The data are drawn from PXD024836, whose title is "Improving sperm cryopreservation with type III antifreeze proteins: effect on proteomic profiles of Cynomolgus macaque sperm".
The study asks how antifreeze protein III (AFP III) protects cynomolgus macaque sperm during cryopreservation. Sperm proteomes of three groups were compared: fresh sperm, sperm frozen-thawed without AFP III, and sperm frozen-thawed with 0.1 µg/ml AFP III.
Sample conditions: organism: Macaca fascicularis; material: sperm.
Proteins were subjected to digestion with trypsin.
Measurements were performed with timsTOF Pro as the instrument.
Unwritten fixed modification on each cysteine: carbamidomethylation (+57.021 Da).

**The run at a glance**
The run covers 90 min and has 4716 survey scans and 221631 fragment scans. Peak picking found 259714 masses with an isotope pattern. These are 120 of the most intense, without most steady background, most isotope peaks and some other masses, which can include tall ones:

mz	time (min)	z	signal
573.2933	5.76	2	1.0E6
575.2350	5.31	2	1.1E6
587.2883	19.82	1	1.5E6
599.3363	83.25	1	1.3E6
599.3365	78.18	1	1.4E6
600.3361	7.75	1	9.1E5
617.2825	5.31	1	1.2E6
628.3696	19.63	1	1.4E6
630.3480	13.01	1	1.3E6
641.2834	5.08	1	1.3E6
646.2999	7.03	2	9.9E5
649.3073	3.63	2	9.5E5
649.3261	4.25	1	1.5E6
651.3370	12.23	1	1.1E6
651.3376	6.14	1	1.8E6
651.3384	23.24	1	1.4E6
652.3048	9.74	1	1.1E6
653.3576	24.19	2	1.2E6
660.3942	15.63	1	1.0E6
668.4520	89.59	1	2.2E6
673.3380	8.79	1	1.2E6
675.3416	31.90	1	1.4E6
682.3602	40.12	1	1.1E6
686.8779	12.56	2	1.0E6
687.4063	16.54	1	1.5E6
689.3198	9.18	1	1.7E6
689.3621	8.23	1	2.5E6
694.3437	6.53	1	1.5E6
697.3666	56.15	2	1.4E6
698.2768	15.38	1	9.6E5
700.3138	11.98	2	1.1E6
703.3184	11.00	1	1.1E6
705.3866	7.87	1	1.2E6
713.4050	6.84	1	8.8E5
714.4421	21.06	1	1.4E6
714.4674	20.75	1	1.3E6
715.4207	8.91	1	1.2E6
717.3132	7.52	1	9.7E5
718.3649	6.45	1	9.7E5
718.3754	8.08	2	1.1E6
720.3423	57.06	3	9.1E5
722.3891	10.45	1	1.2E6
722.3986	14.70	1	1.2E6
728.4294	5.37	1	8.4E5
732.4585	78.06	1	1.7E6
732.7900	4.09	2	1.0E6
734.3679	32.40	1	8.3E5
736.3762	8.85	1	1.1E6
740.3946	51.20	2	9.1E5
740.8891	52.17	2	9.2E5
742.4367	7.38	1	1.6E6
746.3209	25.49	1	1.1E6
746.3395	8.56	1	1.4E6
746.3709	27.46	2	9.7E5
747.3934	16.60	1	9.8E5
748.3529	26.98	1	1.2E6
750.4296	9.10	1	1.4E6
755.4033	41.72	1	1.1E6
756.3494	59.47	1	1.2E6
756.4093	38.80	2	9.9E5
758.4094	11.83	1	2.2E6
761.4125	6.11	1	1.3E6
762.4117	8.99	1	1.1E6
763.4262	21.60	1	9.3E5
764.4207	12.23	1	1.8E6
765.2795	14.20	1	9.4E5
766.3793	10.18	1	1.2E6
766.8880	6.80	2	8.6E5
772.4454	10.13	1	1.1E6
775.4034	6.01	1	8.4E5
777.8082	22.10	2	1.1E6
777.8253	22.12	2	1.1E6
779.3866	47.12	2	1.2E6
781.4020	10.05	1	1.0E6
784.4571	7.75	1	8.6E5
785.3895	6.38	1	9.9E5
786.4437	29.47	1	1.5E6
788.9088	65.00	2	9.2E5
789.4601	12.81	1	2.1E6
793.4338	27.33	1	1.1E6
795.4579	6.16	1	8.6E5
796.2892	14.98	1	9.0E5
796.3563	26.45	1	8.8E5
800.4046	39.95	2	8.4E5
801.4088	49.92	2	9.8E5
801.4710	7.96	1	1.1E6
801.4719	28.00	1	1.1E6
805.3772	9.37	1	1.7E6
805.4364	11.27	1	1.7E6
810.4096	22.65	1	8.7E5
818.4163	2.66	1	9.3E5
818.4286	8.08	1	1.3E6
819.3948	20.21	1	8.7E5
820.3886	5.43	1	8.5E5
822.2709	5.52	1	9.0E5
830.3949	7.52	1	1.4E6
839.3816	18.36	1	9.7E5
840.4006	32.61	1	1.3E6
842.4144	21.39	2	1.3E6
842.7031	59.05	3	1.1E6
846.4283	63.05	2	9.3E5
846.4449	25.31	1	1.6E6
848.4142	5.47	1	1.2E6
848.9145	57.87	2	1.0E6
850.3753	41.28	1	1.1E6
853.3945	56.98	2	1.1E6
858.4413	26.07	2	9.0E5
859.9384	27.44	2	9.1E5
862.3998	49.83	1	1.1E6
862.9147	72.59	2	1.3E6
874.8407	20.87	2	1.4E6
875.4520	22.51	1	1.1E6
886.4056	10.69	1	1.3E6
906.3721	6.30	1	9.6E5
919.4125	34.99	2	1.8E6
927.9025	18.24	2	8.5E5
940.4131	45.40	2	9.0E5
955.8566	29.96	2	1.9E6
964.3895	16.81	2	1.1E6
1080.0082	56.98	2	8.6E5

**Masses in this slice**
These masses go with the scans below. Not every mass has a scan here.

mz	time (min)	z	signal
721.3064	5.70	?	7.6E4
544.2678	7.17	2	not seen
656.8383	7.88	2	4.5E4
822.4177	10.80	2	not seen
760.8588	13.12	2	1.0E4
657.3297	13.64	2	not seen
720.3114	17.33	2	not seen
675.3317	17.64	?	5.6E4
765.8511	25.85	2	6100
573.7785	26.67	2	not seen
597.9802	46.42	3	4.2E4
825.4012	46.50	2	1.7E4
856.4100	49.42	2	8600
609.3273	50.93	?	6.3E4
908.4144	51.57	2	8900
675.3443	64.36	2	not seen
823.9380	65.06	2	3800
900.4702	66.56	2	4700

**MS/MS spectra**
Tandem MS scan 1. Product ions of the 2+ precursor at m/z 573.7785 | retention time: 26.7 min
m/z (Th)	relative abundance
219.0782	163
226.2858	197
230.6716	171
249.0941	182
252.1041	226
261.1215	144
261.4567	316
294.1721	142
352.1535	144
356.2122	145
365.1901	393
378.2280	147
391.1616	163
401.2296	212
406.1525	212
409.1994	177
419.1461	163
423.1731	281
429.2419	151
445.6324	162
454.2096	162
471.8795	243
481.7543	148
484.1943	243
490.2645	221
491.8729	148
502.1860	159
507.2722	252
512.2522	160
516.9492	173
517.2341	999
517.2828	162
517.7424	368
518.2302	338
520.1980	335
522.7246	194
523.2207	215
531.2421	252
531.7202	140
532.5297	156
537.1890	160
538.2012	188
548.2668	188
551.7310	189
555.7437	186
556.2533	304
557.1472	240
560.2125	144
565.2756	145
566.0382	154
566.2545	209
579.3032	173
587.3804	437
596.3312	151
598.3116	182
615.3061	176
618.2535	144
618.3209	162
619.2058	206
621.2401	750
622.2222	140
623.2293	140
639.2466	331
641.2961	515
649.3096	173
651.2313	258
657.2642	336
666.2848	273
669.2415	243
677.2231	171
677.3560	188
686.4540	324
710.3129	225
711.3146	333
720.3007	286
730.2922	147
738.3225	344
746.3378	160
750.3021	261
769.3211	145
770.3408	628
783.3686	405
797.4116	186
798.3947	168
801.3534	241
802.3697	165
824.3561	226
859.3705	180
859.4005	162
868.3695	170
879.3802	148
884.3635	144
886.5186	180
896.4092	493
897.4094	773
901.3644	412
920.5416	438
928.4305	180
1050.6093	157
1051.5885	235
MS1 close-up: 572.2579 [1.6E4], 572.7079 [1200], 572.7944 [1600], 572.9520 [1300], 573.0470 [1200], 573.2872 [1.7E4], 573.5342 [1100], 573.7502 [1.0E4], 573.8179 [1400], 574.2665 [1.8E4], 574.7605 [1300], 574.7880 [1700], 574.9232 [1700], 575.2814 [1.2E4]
Peptide matches: {"LHNFEEMVK": "almost certain"}
Explained peaks: 517.23 (y_8++), 770.34 (b_6), 641.30 (b_5), 896.41 (y_7), 901.36 (b_7), 365.19 (b_3), 512.25 (b_4), 879.38 (y_7-NH3), 565.28 (precursor-NH3++), 884.36 (b_7-NH3)

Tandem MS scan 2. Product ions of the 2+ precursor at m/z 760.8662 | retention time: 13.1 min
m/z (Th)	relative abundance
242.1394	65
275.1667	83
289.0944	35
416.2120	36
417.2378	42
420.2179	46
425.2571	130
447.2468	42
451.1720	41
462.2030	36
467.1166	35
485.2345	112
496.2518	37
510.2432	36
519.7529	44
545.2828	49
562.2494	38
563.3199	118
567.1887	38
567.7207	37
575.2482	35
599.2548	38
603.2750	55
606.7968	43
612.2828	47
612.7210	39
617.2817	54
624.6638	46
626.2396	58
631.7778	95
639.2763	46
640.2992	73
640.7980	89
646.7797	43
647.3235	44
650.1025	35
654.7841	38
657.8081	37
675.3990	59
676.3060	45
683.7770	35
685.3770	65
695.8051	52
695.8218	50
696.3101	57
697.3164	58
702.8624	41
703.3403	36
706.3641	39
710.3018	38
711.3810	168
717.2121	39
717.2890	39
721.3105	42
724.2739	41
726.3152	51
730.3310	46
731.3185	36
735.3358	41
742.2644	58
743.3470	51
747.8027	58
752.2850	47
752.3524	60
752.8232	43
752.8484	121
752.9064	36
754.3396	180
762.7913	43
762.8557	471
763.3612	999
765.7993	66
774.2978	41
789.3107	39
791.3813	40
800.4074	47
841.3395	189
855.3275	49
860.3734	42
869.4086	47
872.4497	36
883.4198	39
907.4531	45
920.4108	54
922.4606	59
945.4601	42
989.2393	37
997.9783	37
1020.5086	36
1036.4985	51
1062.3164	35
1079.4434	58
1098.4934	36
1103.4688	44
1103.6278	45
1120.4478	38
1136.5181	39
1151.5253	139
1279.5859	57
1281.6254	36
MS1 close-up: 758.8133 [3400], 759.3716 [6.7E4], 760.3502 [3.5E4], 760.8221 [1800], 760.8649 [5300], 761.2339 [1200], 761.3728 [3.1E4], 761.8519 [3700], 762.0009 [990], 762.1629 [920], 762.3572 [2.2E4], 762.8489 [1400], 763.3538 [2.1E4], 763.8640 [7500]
Peptide matches: {"LQQDNCSLHHLR": "almost certain"}
Explained peaks: 1151.53 (y_9), 425.26 (y_3), 485.23 (b_4), 631.78 (y_10-NH3++), 640.80 (y_10++ iso1), 640.30 (y_10++), 752.35 (precursor-NH3++), 922.46 (y_7), 675.40 (y_5), 1079.44 (b_9-NH3), 742.26 (b_6-NH3), 1279.59 (y_10), 617.28 (b_10++), 1036.50 (y_8), 695.82 (y_11-NH3++), 545.28 (y_4-NH3), 510.24 (y_8-NH3++)

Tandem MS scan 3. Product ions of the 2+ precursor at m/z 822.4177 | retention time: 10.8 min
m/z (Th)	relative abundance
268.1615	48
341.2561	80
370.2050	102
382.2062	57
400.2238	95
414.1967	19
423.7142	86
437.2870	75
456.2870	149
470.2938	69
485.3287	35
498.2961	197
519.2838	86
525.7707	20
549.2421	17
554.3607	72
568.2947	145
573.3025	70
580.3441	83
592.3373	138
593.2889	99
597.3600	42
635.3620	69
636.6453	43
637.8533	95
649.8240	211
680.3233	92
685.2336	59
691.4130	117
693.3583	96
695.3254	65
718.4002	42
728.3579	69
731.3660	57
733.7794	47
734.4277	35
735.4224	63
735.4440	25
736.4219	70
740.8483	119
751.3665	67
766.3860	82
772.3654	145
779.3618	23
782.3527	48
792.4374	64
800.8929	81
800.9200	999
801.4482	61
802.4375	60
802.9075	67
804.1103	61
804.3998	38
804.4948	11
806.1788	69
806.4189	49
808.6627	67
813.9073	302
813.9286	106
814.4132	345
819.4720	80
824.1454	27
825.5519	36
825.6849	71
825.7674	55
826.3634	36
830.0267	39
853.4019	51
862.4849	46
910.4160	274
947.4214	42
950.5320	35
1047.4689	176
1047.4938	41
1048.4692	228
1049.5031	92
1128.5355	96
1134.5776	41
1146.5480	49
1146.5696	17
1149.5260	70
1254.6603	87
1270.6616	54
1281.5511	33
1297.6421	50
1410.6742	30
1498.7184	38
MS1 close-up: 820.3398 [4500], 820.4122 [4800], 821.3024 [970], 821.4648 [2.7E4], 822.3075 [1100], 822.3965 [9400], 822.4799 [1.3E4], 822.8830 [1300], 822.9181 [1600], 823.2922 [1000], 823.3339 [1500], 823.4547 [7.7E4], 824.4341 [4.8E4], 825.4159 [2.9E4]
Peptide matches: {"LK(+43.01)NVVHGASNAYEAK": "about even", "(+43.01)-LKNVVHGASNAYEAK": "less likely"}
Explained peaks (first sequence): 814.41 (precursor-NH3++ iso1), 813.91 (precursor-NH3++), 910.42 (y_9), 498.30 (b_4), 740.85 (b_14-NH3++), 1128.54 (y_11-H2O), 680.32 (y_13++), 580.34 (b_5-NH3), 695.33 (y_6), 382.21 (b_3-NH3), 853.40 (y_8), 1297.64 (b_12), 1146.55 (y_11), 268.16 (b_2-NH3), 782.35 (y_7), 862.48 (b_8), 597.36 (b_5), 1047.49 (y_10), 1134.58 (b_11), 734.43 (b_6)

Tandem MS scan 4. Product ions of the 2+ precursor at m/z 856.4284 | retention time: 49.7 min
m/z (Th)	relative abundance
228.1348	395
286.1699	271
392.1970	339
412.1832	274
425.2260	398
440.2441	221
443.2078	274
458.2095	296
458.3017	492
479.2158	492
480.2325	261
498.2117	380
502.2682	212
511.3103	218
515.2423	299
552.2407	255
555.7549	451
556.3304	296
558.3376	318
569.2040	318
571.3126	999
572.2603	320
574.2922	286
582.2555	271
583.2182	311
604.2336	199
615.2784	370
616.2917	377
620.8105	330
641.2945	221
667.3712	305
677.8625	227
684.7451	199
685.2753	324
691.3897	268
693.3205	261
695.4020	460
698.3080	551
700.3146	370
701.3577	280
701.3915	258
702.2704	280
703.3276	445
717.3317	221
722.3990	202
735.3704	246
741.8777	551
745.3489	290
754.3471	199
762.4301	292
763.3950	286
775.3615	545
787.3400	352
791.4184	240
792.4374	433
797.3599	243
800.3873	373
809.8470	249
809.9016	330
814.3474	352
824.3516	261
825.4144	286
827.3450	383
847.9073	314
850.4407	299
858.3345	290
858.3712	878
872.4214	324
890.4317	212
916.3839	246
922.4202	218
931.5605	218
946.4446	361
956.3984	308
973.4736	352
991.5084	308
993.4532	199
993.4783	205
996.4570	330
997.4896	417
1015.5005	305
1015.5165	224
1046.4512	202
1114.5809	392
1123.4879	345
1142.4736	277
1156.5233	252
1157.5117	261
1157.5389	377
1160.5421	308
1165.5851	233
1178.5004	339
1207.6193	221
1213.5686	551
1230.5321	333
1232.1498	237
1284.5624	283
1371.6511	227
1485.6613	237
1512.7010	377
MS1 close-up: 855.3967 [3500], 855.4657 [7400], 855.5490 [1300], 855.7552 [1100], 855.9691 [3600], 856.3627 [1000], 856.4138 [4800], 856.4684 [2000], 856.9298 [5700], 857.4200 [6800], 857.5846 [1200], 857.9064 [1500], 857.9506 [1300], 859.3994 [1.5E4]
Peptide matches: {"LIDTLYAFNSGNVER": "about even"}
Explained peaks: 775.36 (y_7), 847.91 (precursor-NH3++), 556.33 (b_5), 574.29 (y_5), 701.39 (b_6-H2O), 1156.52 (y_10), 1485.66 (y_13), 922.42 (y_8), 993.48 (y_9)

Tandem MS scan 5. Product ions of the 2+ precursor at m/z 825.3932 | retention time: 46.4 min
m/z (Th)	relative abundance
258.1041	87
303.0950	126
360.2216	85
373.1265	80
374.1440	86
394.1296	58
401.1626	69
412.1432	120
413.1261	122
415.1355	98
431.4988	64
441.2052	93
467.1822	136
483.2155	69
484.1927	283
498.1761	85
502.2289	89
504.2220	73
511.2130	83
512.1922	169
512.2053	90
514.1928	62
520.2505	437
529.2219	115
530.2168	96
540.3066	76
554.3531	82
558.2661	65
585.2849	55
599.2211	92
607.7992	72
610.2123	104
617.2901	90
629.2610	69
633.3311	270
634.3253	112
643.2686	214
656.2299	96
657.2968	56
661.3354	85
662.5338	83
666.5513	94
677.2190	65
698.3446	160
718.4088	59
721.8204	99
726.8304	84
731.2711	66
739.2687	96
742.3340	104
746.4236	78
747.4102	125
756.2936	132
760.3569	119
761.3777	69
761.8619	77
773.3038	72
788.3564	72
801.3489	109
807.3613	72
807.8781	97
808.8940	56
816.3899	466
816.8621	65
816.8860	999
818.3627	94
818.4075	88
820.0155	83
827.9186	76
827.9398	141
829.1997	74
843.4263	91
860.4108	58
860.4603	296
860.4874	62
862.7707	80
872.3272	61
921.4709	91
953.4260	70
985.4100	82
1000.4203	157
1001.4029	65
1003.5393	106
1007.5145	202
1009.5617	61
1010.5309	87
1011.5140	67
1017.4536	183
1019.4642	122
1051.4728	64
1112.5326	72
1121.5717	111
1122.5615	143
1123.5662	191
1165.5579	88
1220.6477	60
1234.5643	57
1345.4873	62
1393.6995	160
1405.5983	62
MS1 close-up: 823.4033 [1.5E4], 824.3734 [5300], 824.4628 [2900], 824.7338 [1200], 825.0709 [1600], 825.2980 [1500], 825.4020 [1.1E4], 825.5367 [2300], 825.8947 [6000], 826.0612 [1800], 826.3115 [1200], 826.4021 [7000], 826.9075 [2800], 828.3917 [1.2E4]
Peptide matches: {"QEGDVNFNLICNVK": "almost certain"}
Explained peaks: 816.89 (precursor-NH3++), 816.39 (precursor-H2O++), 520.25 (y_4), 860.46 (y_7), 633.33 (y_5), 643.27 (b_6), 1007.51 (y_8), 1017.45 (b_9), 512.19 (b_5-NH3), 1000.42 (b_9-NH3), 413.13 (b_4-NH3), 412.14 (b_4-H2O), 529.22 (b_5), 1121.57 (y_9), 843.43 (y_7-NH3), 258.10 (b_2), 374.14 (int(CNV)), 360.22 (y_3), 511.21 (b_5-H2O), 746.42 (y_6), 773.30 (b_7-NH3), 1112.53 (b_10-H2O), 761.38 (y_13++), 401.16 (int(EGDV)), 1220.65 (y_10)

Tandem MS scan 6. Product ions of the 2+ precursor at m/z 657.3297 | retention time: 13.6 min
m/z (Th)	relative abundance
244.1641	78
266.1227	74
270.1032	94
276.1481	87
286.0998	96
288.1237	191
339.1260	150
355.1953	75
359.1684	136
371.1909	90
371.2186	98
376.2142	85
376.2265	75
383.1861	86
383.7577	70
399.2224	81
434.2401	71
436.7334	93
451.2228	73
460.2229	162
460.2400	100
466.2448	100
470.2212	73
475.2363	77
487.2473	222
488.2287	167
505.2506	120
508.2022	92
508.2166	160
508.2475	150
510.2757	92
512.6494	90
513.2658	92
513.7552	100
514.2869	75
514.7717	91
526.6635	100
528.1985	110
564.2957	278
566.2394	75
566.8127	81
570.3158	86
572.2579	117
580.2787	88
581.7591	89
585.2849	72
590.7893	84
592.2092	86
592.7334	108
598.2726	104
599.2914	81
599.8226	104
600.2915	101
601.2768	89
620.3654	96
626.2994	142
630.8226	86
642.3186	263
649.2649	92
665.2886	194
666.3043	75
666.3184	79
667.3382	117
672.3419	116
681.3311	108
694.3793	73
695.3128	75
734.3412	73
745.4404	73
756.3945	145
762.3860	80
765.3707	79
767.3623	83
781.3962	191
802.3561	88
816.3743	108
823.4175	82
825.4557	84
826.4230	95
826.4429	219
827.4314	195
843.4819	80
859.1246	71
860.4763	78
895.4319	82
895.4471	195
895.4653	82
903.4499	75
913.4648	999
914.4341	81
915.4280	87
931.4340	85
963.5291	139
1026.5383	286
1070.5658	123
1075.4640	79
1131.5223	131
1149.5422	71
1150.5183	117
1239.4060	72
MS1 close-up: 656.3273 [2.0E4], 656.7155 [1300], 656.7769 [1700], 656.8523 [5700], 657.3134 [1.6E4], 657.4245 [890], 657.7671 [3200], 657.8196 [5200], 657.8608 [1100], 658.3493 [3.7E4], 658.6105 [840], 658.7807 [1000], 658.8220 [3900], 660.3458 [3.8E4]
Peptide matches: {"N(+0.98)ATLSALHEQTK": "almost certain"}
Explained peaks: 913.46 (y_8), 1026.54 (y_9), 564.30 (y_10++), 642.32 (y_5), 487.25 (y_4-H2O), 826.44 (y_7), 288.12 (b_3), 488.23 (b_5), 508.25 (int(LHEQ)), 505.25 (y_4), 1150.52 (b_11-NH3), 672.34 (b_7), 599.82 (y_11++), 270.10 (b_3-H2O), 383.19 (b_4-H2O), 376.21 (y_3), 895.47 (y_8-H2O), 451.22 (int(ALHE)), 470.22 (b_5-H2O), 1149.54 (b_11-H2O)

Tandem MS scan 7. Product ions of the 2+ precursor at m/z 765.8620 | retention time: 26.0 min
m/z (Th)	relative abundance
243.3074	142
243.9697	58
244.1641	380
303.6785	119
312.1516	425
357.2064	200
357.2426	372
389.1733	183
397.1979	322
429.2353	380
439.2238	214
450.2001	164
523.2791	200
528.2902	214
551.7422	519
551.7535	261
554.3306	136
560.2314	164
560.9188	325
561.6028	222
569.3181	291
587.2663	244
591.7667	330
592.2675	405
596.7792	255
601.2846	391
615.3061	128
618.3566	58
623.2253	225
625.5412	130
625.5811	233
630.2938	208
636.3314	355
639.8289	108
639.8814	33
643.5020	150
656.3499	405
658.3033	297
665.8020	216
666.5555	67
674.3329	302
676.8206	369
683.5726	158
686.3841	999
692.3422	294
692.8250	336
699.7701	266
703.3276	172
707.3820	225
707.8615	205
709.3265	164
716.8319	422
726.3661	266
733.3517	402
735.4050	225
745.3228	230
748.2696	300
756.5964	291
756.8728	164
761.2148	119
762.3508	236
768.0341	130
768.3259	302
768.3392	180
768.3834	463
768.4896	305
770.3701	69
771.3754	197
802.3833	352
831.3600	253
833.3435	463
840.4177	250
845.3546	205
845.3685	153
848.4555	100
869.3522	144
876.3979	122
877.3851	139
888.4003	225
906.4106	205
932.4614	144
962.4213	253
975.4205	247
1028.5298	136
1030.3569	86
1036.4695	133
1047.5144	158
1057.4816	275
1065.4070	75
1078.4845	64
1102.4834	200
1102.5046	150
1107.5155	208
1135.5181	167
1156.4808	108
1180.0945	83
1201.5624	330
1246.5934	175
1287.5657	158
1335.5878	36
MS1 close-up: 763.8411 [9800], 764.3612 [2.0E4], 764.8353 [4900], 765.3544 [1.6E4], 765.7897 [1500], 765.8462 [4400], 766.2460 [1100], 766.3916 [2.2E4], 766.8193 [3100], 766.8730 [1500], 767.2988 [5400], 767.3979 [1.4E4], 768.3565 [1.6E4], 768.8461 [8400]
Peptide matches: {"VTEVKEDDAFYSK": "highly likely"}
Explained peaks: 686.38 (b_6), 312.15 (b_3-H2O), 601.28 (y_10++), 429.24 (b_4), 692.83 (b_12++), 1201.56 (y_10), 551.75 (y_9++), 665.80 (y_11++), 450.20 (b_8-NH3++), 756.87 (precursor-H2O++), 845.37 (y_7), 1102.50 (y_9), 615.31 (y_5)

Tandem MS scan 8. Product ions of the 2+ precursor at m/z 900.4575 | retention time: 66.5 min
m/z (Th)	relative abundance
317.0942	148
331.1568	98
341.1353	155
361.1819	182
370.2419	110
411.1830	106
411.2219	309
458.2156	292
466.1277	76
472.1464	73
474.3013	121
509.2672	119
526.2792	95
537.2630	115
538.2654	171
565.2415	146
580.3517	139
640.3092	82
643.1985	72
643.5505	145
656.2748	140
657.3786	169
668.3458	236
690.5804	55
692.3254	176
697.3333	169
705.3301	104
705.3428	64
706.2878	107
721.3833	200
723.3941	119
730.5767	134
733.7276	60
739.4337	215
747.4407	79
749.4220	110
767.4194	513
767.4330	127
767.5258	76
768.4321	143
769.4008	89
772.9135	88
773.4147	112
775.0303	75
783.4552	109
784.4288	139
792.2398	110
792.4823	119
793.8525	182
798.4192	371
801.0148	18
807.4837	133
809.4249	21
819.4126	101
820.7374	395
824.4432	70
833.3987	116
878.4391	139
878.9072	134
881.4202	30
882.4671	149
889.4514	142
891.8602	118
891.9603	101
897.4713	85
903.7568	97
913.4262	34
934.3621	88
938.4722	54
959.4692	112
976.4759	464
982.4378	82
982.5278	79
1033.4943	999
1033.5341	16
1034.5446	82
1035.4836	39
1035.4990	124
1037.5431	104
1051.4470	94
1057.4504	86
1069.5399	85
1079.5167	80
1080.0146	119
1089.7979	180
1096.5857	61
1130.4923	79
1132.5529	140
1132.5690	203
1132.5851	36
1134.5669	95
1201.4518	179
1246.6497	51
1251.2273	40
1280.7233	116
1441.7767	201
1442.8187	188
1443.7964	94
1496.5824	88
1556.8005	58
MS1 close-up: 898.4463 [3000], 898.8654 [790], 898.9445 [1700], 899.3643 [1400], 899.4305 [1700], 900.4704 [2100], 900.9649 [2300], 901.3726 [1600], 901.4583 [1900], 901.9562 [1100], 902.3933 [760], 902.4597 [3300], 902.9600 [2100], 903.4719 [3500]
Peptide matches: {"GEATPVIVGSALCALEGR": "highly likely"}
Explained peaks: 1033.49 (y_10), 976.48 (y_9), 798.42 (y_16-H2O++), 668.35 (b_7), 739.43 (a_8), 1441.78 (y_14), 721.38 (y_14++), 361.18 (y_3), 889.45 (y_8), 767.43 (b_8), 537.26 (b_6-H2O), 959.47 (y_9-NH3), 749.42 (b_8-H2O), 705.33 (y_6), 891.96 (precursor-NH3++), 982.53 (b_11), 824.44 (b_9), 1132.59 (y_11)

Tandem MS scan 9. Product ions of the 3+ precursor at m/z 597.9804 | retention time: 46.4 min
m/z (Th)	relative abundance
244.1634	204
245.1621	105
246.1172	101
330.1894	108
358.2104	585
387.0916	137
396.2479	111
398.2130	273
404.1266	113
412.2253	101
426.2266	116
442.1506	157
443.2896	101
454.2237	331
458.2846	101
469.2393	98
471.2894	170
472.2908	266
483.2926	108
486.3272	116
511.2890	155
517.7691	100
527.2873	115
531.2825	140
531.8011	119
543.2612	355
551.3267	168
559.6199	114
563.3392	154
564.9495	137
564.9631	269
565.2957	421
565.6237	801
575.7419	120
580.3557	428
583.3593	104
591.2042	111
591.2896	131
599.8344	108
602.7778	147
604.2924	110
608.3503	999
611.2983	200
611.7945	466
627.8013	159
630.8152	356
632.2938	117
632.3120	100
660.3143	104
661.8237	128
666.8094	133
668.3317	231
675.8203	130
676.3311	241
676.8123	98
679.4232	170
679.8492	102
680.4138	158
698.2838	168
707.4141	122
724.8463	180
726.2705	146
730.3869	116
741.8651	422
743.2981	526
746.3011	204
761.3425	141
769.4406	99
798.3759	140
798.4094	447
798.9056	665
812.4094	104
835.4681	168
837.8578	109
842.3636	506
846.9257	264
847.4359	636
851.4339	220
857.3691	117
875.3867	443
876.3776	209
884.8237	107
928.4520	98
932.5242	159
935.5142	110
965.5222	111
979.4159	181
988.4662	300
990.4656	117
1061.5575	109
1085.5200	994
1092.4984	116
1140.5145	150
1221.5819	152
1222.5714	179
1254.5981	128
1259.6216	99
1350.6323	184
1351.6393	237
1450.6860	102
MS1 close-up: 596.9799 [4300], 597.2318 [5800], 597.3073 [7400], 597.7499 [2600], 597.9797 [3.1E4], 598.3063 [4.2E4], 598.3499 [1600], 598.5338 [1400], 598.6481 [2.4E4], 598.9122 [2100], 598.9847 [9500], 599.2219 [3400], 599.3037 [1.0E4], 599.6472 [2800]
Peptide matches: {"VPLFLHPLNECEVPK": "almost certain"}
Explained peaks: 608.35 (int(PLFLH)), 1085.52 (y_9), 798.91 (y_13++ iso1), 358.21 (int(PLF)), 743.30 (int(PLNECE)), 611.79 (y_10++), 798.41 (y_13++), 875.39 (y_7), 741.87 (y_12++), 543.26 (y_9++), 454.22 (int(PLNE)), 988.47 (y_8), 398.21 (int(FLH)), 846.93 (y_14++), 668.33 (y_11++), 244.16 (y_2), 1222.57 (y_10), 471.29 (int(PLFL)), 679.42 (a_6), 602.78 (y_10-H2O++), 761.34 (y_6), 707.41 (b_6), 857.37 (y_7-H2O), 632.31 (y_5)

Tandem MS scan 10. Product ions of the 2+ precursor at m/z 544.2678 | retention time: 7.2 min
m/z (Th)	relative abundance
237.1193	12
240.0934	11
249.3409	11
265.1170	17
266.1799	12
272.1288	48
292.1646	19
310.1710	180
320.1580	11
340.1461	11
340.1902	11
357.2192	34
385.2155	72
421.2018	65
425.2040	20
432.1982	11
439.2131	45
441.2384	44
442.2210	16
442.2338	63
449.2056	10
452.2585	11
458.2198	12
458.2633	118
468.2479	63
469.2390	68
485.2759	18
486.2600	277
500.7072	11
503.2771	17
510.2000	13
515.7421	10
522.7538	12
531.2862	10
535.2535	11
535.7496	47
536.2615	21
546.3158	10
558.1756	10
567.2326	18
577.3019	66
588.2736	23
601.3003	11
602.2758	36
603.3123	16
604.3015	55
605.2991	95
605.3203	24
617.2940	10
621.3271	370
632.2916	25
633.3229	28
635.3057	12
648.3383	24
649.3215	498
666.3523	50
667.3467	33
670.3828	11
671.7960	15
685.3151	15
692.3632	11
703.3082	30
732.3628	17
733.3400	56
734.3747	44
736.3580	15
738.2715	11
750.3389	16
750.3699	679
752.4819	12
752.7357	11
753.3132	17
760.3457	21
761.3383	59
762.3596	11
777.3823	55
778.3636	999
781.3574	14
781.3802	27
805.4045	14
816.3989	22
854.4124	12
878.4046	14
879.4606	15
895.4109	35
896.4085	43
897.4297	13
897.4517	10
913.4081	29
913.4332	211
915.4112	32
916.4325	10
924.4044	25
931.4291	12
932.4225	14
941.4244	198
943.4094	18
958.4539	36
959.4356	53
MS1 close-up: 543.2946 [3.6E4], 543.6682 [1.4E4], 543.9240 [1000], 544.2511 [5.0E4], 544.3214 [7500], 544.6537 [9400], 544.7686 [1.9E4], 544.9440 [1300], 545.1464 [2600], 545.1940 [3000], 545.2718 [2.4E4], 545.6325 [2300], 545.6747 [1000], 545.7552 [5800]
Peptide matches: {"RDITYEYK": "almost certain"}
Explained peaks: 778.36 (b_6), 750.37 (a_6), 649.32 (b_5), 621.33 (a_5), 486.26 (b_4), 913.43 (a_7), 941.42 (b_7), 310.17 (y_2), 458.26 (a_4), 385.22 (b_3), 469.24 (b_4-NH3), 421.20 (y_3-H2O), 468.25 (b_4-H2O), 761.34 (b_6-NH3), 272.13 (b_2), 535.75 (precursor-NH3++), 439.21 (y_3), 602.28 (y_4), 357.22 (a_3), 632.29 (b_5-NH3), 924.40 (b_7-NH3), 816.40 (y_6), 760.35 (b_6-H2O), 265.12 (int(TY)), 685.32 (y_5-H2O), 931.43 (y_7), 237.12 (int(TY-CO))

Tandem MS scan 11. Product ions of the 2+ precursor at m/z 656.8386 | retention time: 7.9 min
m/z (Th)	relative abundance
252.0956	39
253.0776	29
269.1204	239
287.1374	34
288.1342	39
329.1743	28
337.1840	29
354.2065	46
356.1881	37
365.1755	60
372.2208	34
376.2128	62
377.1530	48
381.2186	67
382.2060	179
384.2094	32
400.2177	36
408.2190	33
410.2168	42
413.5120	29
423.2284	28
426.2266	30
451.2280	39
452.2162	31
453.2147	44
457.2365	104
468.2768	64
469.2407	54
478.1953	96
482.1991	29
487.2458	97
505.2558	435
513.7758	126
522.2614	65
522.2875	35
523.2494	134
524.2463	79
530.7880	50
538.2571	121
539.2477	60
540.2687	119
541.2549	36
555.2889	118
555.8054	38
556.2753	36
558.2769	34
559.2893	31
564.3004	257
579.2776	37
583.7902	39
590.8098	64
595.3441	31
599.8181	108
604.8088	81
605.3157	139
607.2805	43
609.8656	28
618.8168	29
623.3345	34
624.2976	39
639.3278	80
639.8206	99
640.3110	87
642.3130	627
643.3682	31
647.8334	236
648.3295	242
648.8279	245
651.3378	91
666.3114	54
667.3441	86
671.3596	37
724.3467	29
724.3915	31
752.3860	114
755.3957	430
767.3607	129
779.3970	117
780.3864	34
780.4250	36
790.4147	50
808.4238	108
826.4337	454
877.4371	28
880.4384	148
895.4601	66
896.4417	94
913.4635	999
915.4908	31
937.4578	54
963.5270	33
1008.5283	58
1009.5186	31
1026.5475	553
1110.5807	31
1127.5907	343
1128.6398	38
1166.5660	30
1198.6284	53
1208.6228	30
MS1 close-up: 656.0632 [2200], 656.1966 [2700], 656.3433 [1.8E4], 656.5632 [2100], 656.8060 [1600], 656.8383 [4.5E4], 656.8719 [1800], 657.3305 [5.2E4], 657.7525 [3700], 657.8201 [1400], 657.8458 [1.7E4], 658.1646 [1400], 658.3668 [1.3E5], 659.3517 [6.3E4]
Compared with scan 6, the neutral mass is about 0.98 Da lighter. Shared peaks include scan 6's y_3, y_4, y_5, y_7, y_8, y_9, y_10++ and y_11++. Moved by the same mass: scan 6's b_5 to 487.25, b_7 to 671.36.
Peptide matches: {"NATLSALHEQTK": "almost certain"}
Explained peaks: 913.46 (y_8), 642.31 (y_5), 1026.55 (y_9), 826.43 (y_7), 505.26 (y_4), 755.40 (y_6), 1127.59 (y_10), 564.30 (y_10++), 648.83 (precursor-NH3++ iso1), 648.33 (precursor-NH3++), 269.12 (b_3-H2O), 647.83 (precursor-H2O++), 382.21 (b_4-H2O), 513.78 (y_9++), 540.27 (b_6-H2O), 555.29 (y_10-H2O++), 599.82 (y_11++), 808.42 (b_8), 457.24 (y_8++), 487.25 (b_5), 896.44 (y_8-NH3), 895.46 (y_8-H2O), 590.81 (y_11-H2O++), 376.21 (y_3), 1008.53 (y_9-H2O), 469.24 (b_9++), 937.46 (b_9), 1198.63 (y_11), 790.41 (b_8-H2O), 624.30 (y_5-H2O), 583.79 (b_11++), 451.23 (int(ALHE)), 671.36 (b_7), 541.25 (b_6-NH3), 400.22 (b_4), 780.43 (a_8), 558.28 (b_6), 372.22 (a_4), 643.37 (a_7), 1009.52 (y_9-NH3), 1166.57 (b_11)

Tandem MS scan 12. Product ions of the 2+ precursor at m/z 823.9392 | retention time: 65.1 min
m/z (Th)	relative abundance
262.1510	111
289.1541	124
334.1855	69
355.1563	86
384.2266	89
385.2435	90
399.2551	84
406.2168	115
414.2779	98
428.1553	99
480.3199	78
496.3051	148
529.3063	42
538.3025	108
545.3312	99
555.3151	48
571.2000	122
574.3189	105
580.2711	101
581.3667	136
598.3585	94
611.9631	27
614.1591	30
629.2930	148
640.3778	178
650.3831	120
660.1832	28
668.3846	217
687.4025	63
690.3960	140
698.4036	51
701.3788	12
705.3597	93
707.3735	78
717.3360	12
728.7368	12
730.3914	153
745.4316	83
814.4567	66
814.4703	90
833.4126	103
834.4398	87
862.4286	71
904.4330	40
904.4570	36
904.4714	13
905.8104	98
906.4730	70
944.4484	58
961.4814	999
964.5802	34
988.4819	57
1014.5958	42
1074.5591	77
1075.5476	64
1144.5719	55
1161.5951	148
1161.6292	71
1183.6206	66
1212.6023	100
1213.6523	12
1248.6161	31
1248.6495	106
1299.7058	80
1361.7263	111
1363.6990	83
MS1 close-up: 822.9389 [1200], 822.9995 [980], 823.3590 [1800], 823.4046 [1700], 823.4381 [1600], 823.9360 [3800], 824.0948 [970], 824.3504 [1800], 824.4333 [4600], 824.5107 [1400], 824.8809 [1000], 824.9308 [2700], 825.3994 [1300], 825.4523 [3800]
Peptide matches: {"TALLSSLGAQCVIASR": "almost certain"}
Explained peaks: 961.48 (y_9), 668.38 (b_7-H2O), 1161.60 (y_11), 262.15 (y_2), 1361.73 (y_13), 1248.65 (y_12), 833.41 (y_7), 545.33 (y_5), 705.36 (y_6), 385.24 (int(ALLS)), 814.47 (b_9), 399.26 (b_4), 1074.56 (y_10), 1183.62 (b_12-H2O), 944.45 (y_9-NH3), 1144.57 (y_11-NH3), 555.32 (b_6-H2O), 904.47 (y_8)

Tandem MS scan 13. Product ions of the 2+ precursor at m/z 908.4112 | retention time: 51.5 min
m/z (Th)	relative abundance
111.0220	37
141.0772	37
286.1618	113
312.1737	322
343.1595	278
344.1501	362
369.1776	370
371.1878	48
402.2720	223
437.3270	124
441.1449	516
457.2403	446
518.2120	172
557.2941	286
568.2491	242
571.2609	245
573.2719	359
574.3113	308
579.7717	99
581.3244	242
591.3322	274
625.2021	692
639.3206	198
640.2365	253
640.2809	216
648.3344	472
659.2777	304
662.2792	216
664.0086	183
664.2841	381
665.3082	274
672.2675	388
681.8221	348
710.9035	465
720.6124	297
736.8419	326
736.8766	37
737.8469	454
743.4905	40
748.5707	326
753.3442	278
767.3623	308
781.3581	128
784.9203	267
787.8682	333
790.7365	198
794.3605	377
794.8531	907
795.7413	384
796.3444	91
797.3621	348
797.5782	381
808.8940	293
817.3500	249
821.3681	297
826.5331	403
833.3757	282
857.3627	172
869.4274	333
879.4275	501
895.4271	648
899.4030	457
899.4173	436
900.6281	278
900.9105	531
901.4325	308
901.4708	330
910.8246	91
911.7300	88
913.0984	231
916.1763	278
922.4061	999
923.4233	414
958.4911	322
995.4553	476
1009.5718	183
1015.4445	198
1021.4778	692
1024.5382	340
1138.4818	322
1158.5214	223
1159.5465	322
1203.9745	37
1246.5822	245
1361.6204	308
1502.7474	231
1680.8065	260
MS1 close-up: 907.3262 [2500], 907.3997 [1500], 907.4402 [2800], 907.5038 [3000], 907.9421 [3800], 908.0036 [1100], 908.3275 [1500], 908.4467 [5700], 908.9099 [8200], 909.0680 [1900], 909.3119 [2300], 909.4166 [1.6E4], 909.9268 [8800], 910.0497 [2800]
Peptide matches: {"LDDLNSHVTCSVYHR": "almost certain"}
Explained peaks: 922.41 (y_7), 1021.48 (y_8), 995.46 (b_9), 899.42 (precursor-H2O++), 794.36 (y_13++), 344.15 (b_3), 736.84 (y_12++), 312.17 (y_2), 1138.48 (b_10-NH3), 574.31 (y_4), 821.37 (y_6), 557.29 (y_4-NH3), 571.26 (b_5), 1158.52 (y_9), 640.28 (b_6-H2O), 579.77 (y_9++)

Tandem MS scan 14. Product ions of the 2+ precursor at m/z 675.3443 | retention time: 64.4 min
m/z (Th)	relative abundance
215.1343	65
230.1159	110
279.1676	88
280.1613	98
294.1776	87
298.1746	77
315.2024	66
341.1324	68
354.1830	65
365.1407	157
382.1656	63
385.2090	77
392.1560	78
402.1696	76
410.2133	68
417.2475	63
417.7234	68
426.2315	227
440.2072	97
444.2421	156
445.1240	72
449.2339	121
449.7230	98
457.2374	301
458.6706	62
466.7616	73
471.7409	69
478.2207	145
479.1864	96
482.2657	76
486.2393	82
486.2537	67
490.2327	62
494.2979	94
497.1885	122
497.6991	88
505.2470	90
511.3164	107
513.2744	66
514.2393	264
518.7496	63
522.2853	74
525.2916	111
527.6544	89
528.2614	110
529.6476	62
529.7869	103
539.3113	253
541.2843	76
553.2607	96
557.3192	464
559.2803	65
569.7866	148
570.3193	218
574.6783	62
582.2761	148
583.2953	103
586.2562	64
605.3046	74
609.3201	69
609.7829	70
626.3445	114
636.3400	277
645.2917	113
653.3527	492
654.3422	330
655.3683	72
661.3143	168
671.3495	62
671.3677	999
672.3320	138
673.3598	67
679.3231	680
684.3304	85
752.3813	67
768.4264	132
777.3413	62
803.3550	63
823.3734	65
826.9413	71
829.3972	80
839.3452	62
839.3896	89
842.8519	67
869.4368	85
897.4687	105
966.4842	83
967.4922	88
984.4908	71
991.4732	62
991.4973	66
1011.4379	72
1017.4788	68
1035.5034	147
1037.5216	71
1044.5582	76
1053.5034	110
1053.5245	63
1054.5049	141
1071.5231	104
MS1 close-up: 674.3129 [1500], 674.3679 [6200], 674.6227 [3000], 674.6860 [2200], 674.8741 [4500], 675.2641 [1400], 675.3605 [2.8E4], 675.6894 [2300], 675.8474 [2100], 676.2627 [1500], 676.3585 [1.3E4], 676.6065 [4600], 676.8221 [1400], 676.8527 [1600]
Peptide matches: {"TLTQLNPESSLF": "almost certain"}
Explained peaks: 671.37 (b_6), 679.32 (y_6), 653.35 (b_6-H2O), 557.32 (b_5), 654.34 (b_6-NH3), 457.24 (int(TQLN)), 539.31 (b_5-H2O), 426.23 (b_4-H2O), 661.31 (y_6-H2O), 444.24 (b_4), 582.28 (y_5), 1054.50 (b_10-NH3), 768.43 (b_7), 897.47 (b_8), 1071.52 (b_10), 279.17 (y_2), 967.49 (b_9-H2O iso1), 966.48 (b_9-H2O), 298.17 (b_3-H2O), 984.49 (b_9), 1017.48 (y_9-NH3), 215.13 (b_2), 1053.52 (b_10-H2O)

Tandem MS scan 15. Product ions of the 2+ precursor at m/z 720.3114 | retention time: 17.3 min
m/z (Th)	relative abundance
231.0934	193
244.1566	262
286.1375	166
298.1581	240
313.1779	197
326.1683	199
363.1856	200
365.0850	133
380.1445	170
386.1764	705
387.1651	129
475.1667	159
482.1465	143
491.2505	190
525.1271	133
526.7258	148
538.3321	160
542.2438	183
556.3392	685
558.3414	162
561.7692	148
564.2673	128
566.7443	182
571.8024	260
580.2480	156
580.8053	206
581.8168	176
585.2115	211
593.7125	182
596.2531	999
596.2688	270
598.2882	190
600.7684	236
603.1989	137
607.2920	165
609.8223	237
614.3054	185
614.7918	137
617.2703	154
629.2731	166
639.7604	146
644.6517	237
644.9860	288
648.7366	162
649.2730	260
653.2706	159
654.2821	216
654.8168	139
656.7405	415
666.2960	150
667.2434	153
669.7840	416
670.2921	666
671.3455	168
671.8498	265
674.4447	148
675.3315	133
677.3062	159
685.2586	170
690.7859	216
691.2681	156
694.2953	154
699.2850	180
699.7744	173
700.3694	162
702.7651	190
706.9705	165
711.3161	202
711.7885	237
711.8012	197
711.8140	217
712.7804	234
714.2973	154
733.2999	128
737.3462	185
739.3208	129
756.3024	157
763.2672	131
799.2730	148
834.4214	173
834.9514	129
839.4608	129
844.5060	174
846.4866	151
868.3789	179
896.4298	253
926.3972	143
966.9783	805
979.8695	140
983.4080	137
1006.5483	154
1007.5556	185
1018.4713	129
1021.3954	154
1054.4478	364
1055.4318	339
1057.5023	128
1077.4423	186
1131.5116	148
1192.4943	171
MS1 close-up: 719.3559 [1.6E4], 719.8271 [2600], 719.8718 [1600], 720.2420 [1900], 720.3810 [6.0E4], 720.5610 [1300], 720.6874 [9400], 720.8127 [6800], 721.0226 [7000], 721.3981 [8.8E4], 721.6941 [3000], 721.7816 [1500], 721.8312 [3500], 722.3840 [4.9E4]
Peptide matches: {"TFHADMCTLSEK": "almost certain"}
Explained peaks: 596.25 (y_10++), 386.18 (b_3), 669.78 (y_11++), 1054.45 (y_9), 711.81 (precursor-H2O++ iso1), 711.32 (precursor-H2O++), 363.19 (y_3), 711.80 (precursor-NH3++), 1077.44 (b_9), 737.35 (y_6), 868.38 (y_7), 685.26 (b_6-H2O), 983.41 (y_8)

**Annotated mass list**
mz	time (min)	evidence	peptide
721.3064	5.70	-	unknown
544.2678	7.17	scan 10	RDITYEYK
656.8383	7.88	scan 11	NATLSALHEQTK
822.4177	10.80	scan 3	LK(+43.01)NVVHGASNAYEAK (site uncertain)
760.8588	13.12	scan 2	LQQDNCSLHHLR
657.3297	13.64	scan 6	N(+0.98)ATLSALHEQTK
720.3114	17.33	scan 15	TFHADMCTLSEK
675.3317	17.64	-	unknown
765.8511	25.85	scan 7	VTEVKEDDAFYSK
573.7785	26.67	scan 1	LHNFEEMVK
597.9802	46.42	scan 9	VPLFLHPLNECEVPK
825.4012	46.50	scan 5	QEGDVNFNLICNVK
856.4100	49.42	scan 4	LIDTLYAFNSGNVER (uncertain)
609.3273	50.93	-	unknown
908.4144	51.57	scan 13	LDDLNSHVTCSVYHR
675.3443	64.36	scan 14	TLTQLNPESSLF
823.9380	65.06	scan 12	TALLSSLGAQCVIASR
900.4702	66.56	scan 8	GEATPVIVGSALCALEGR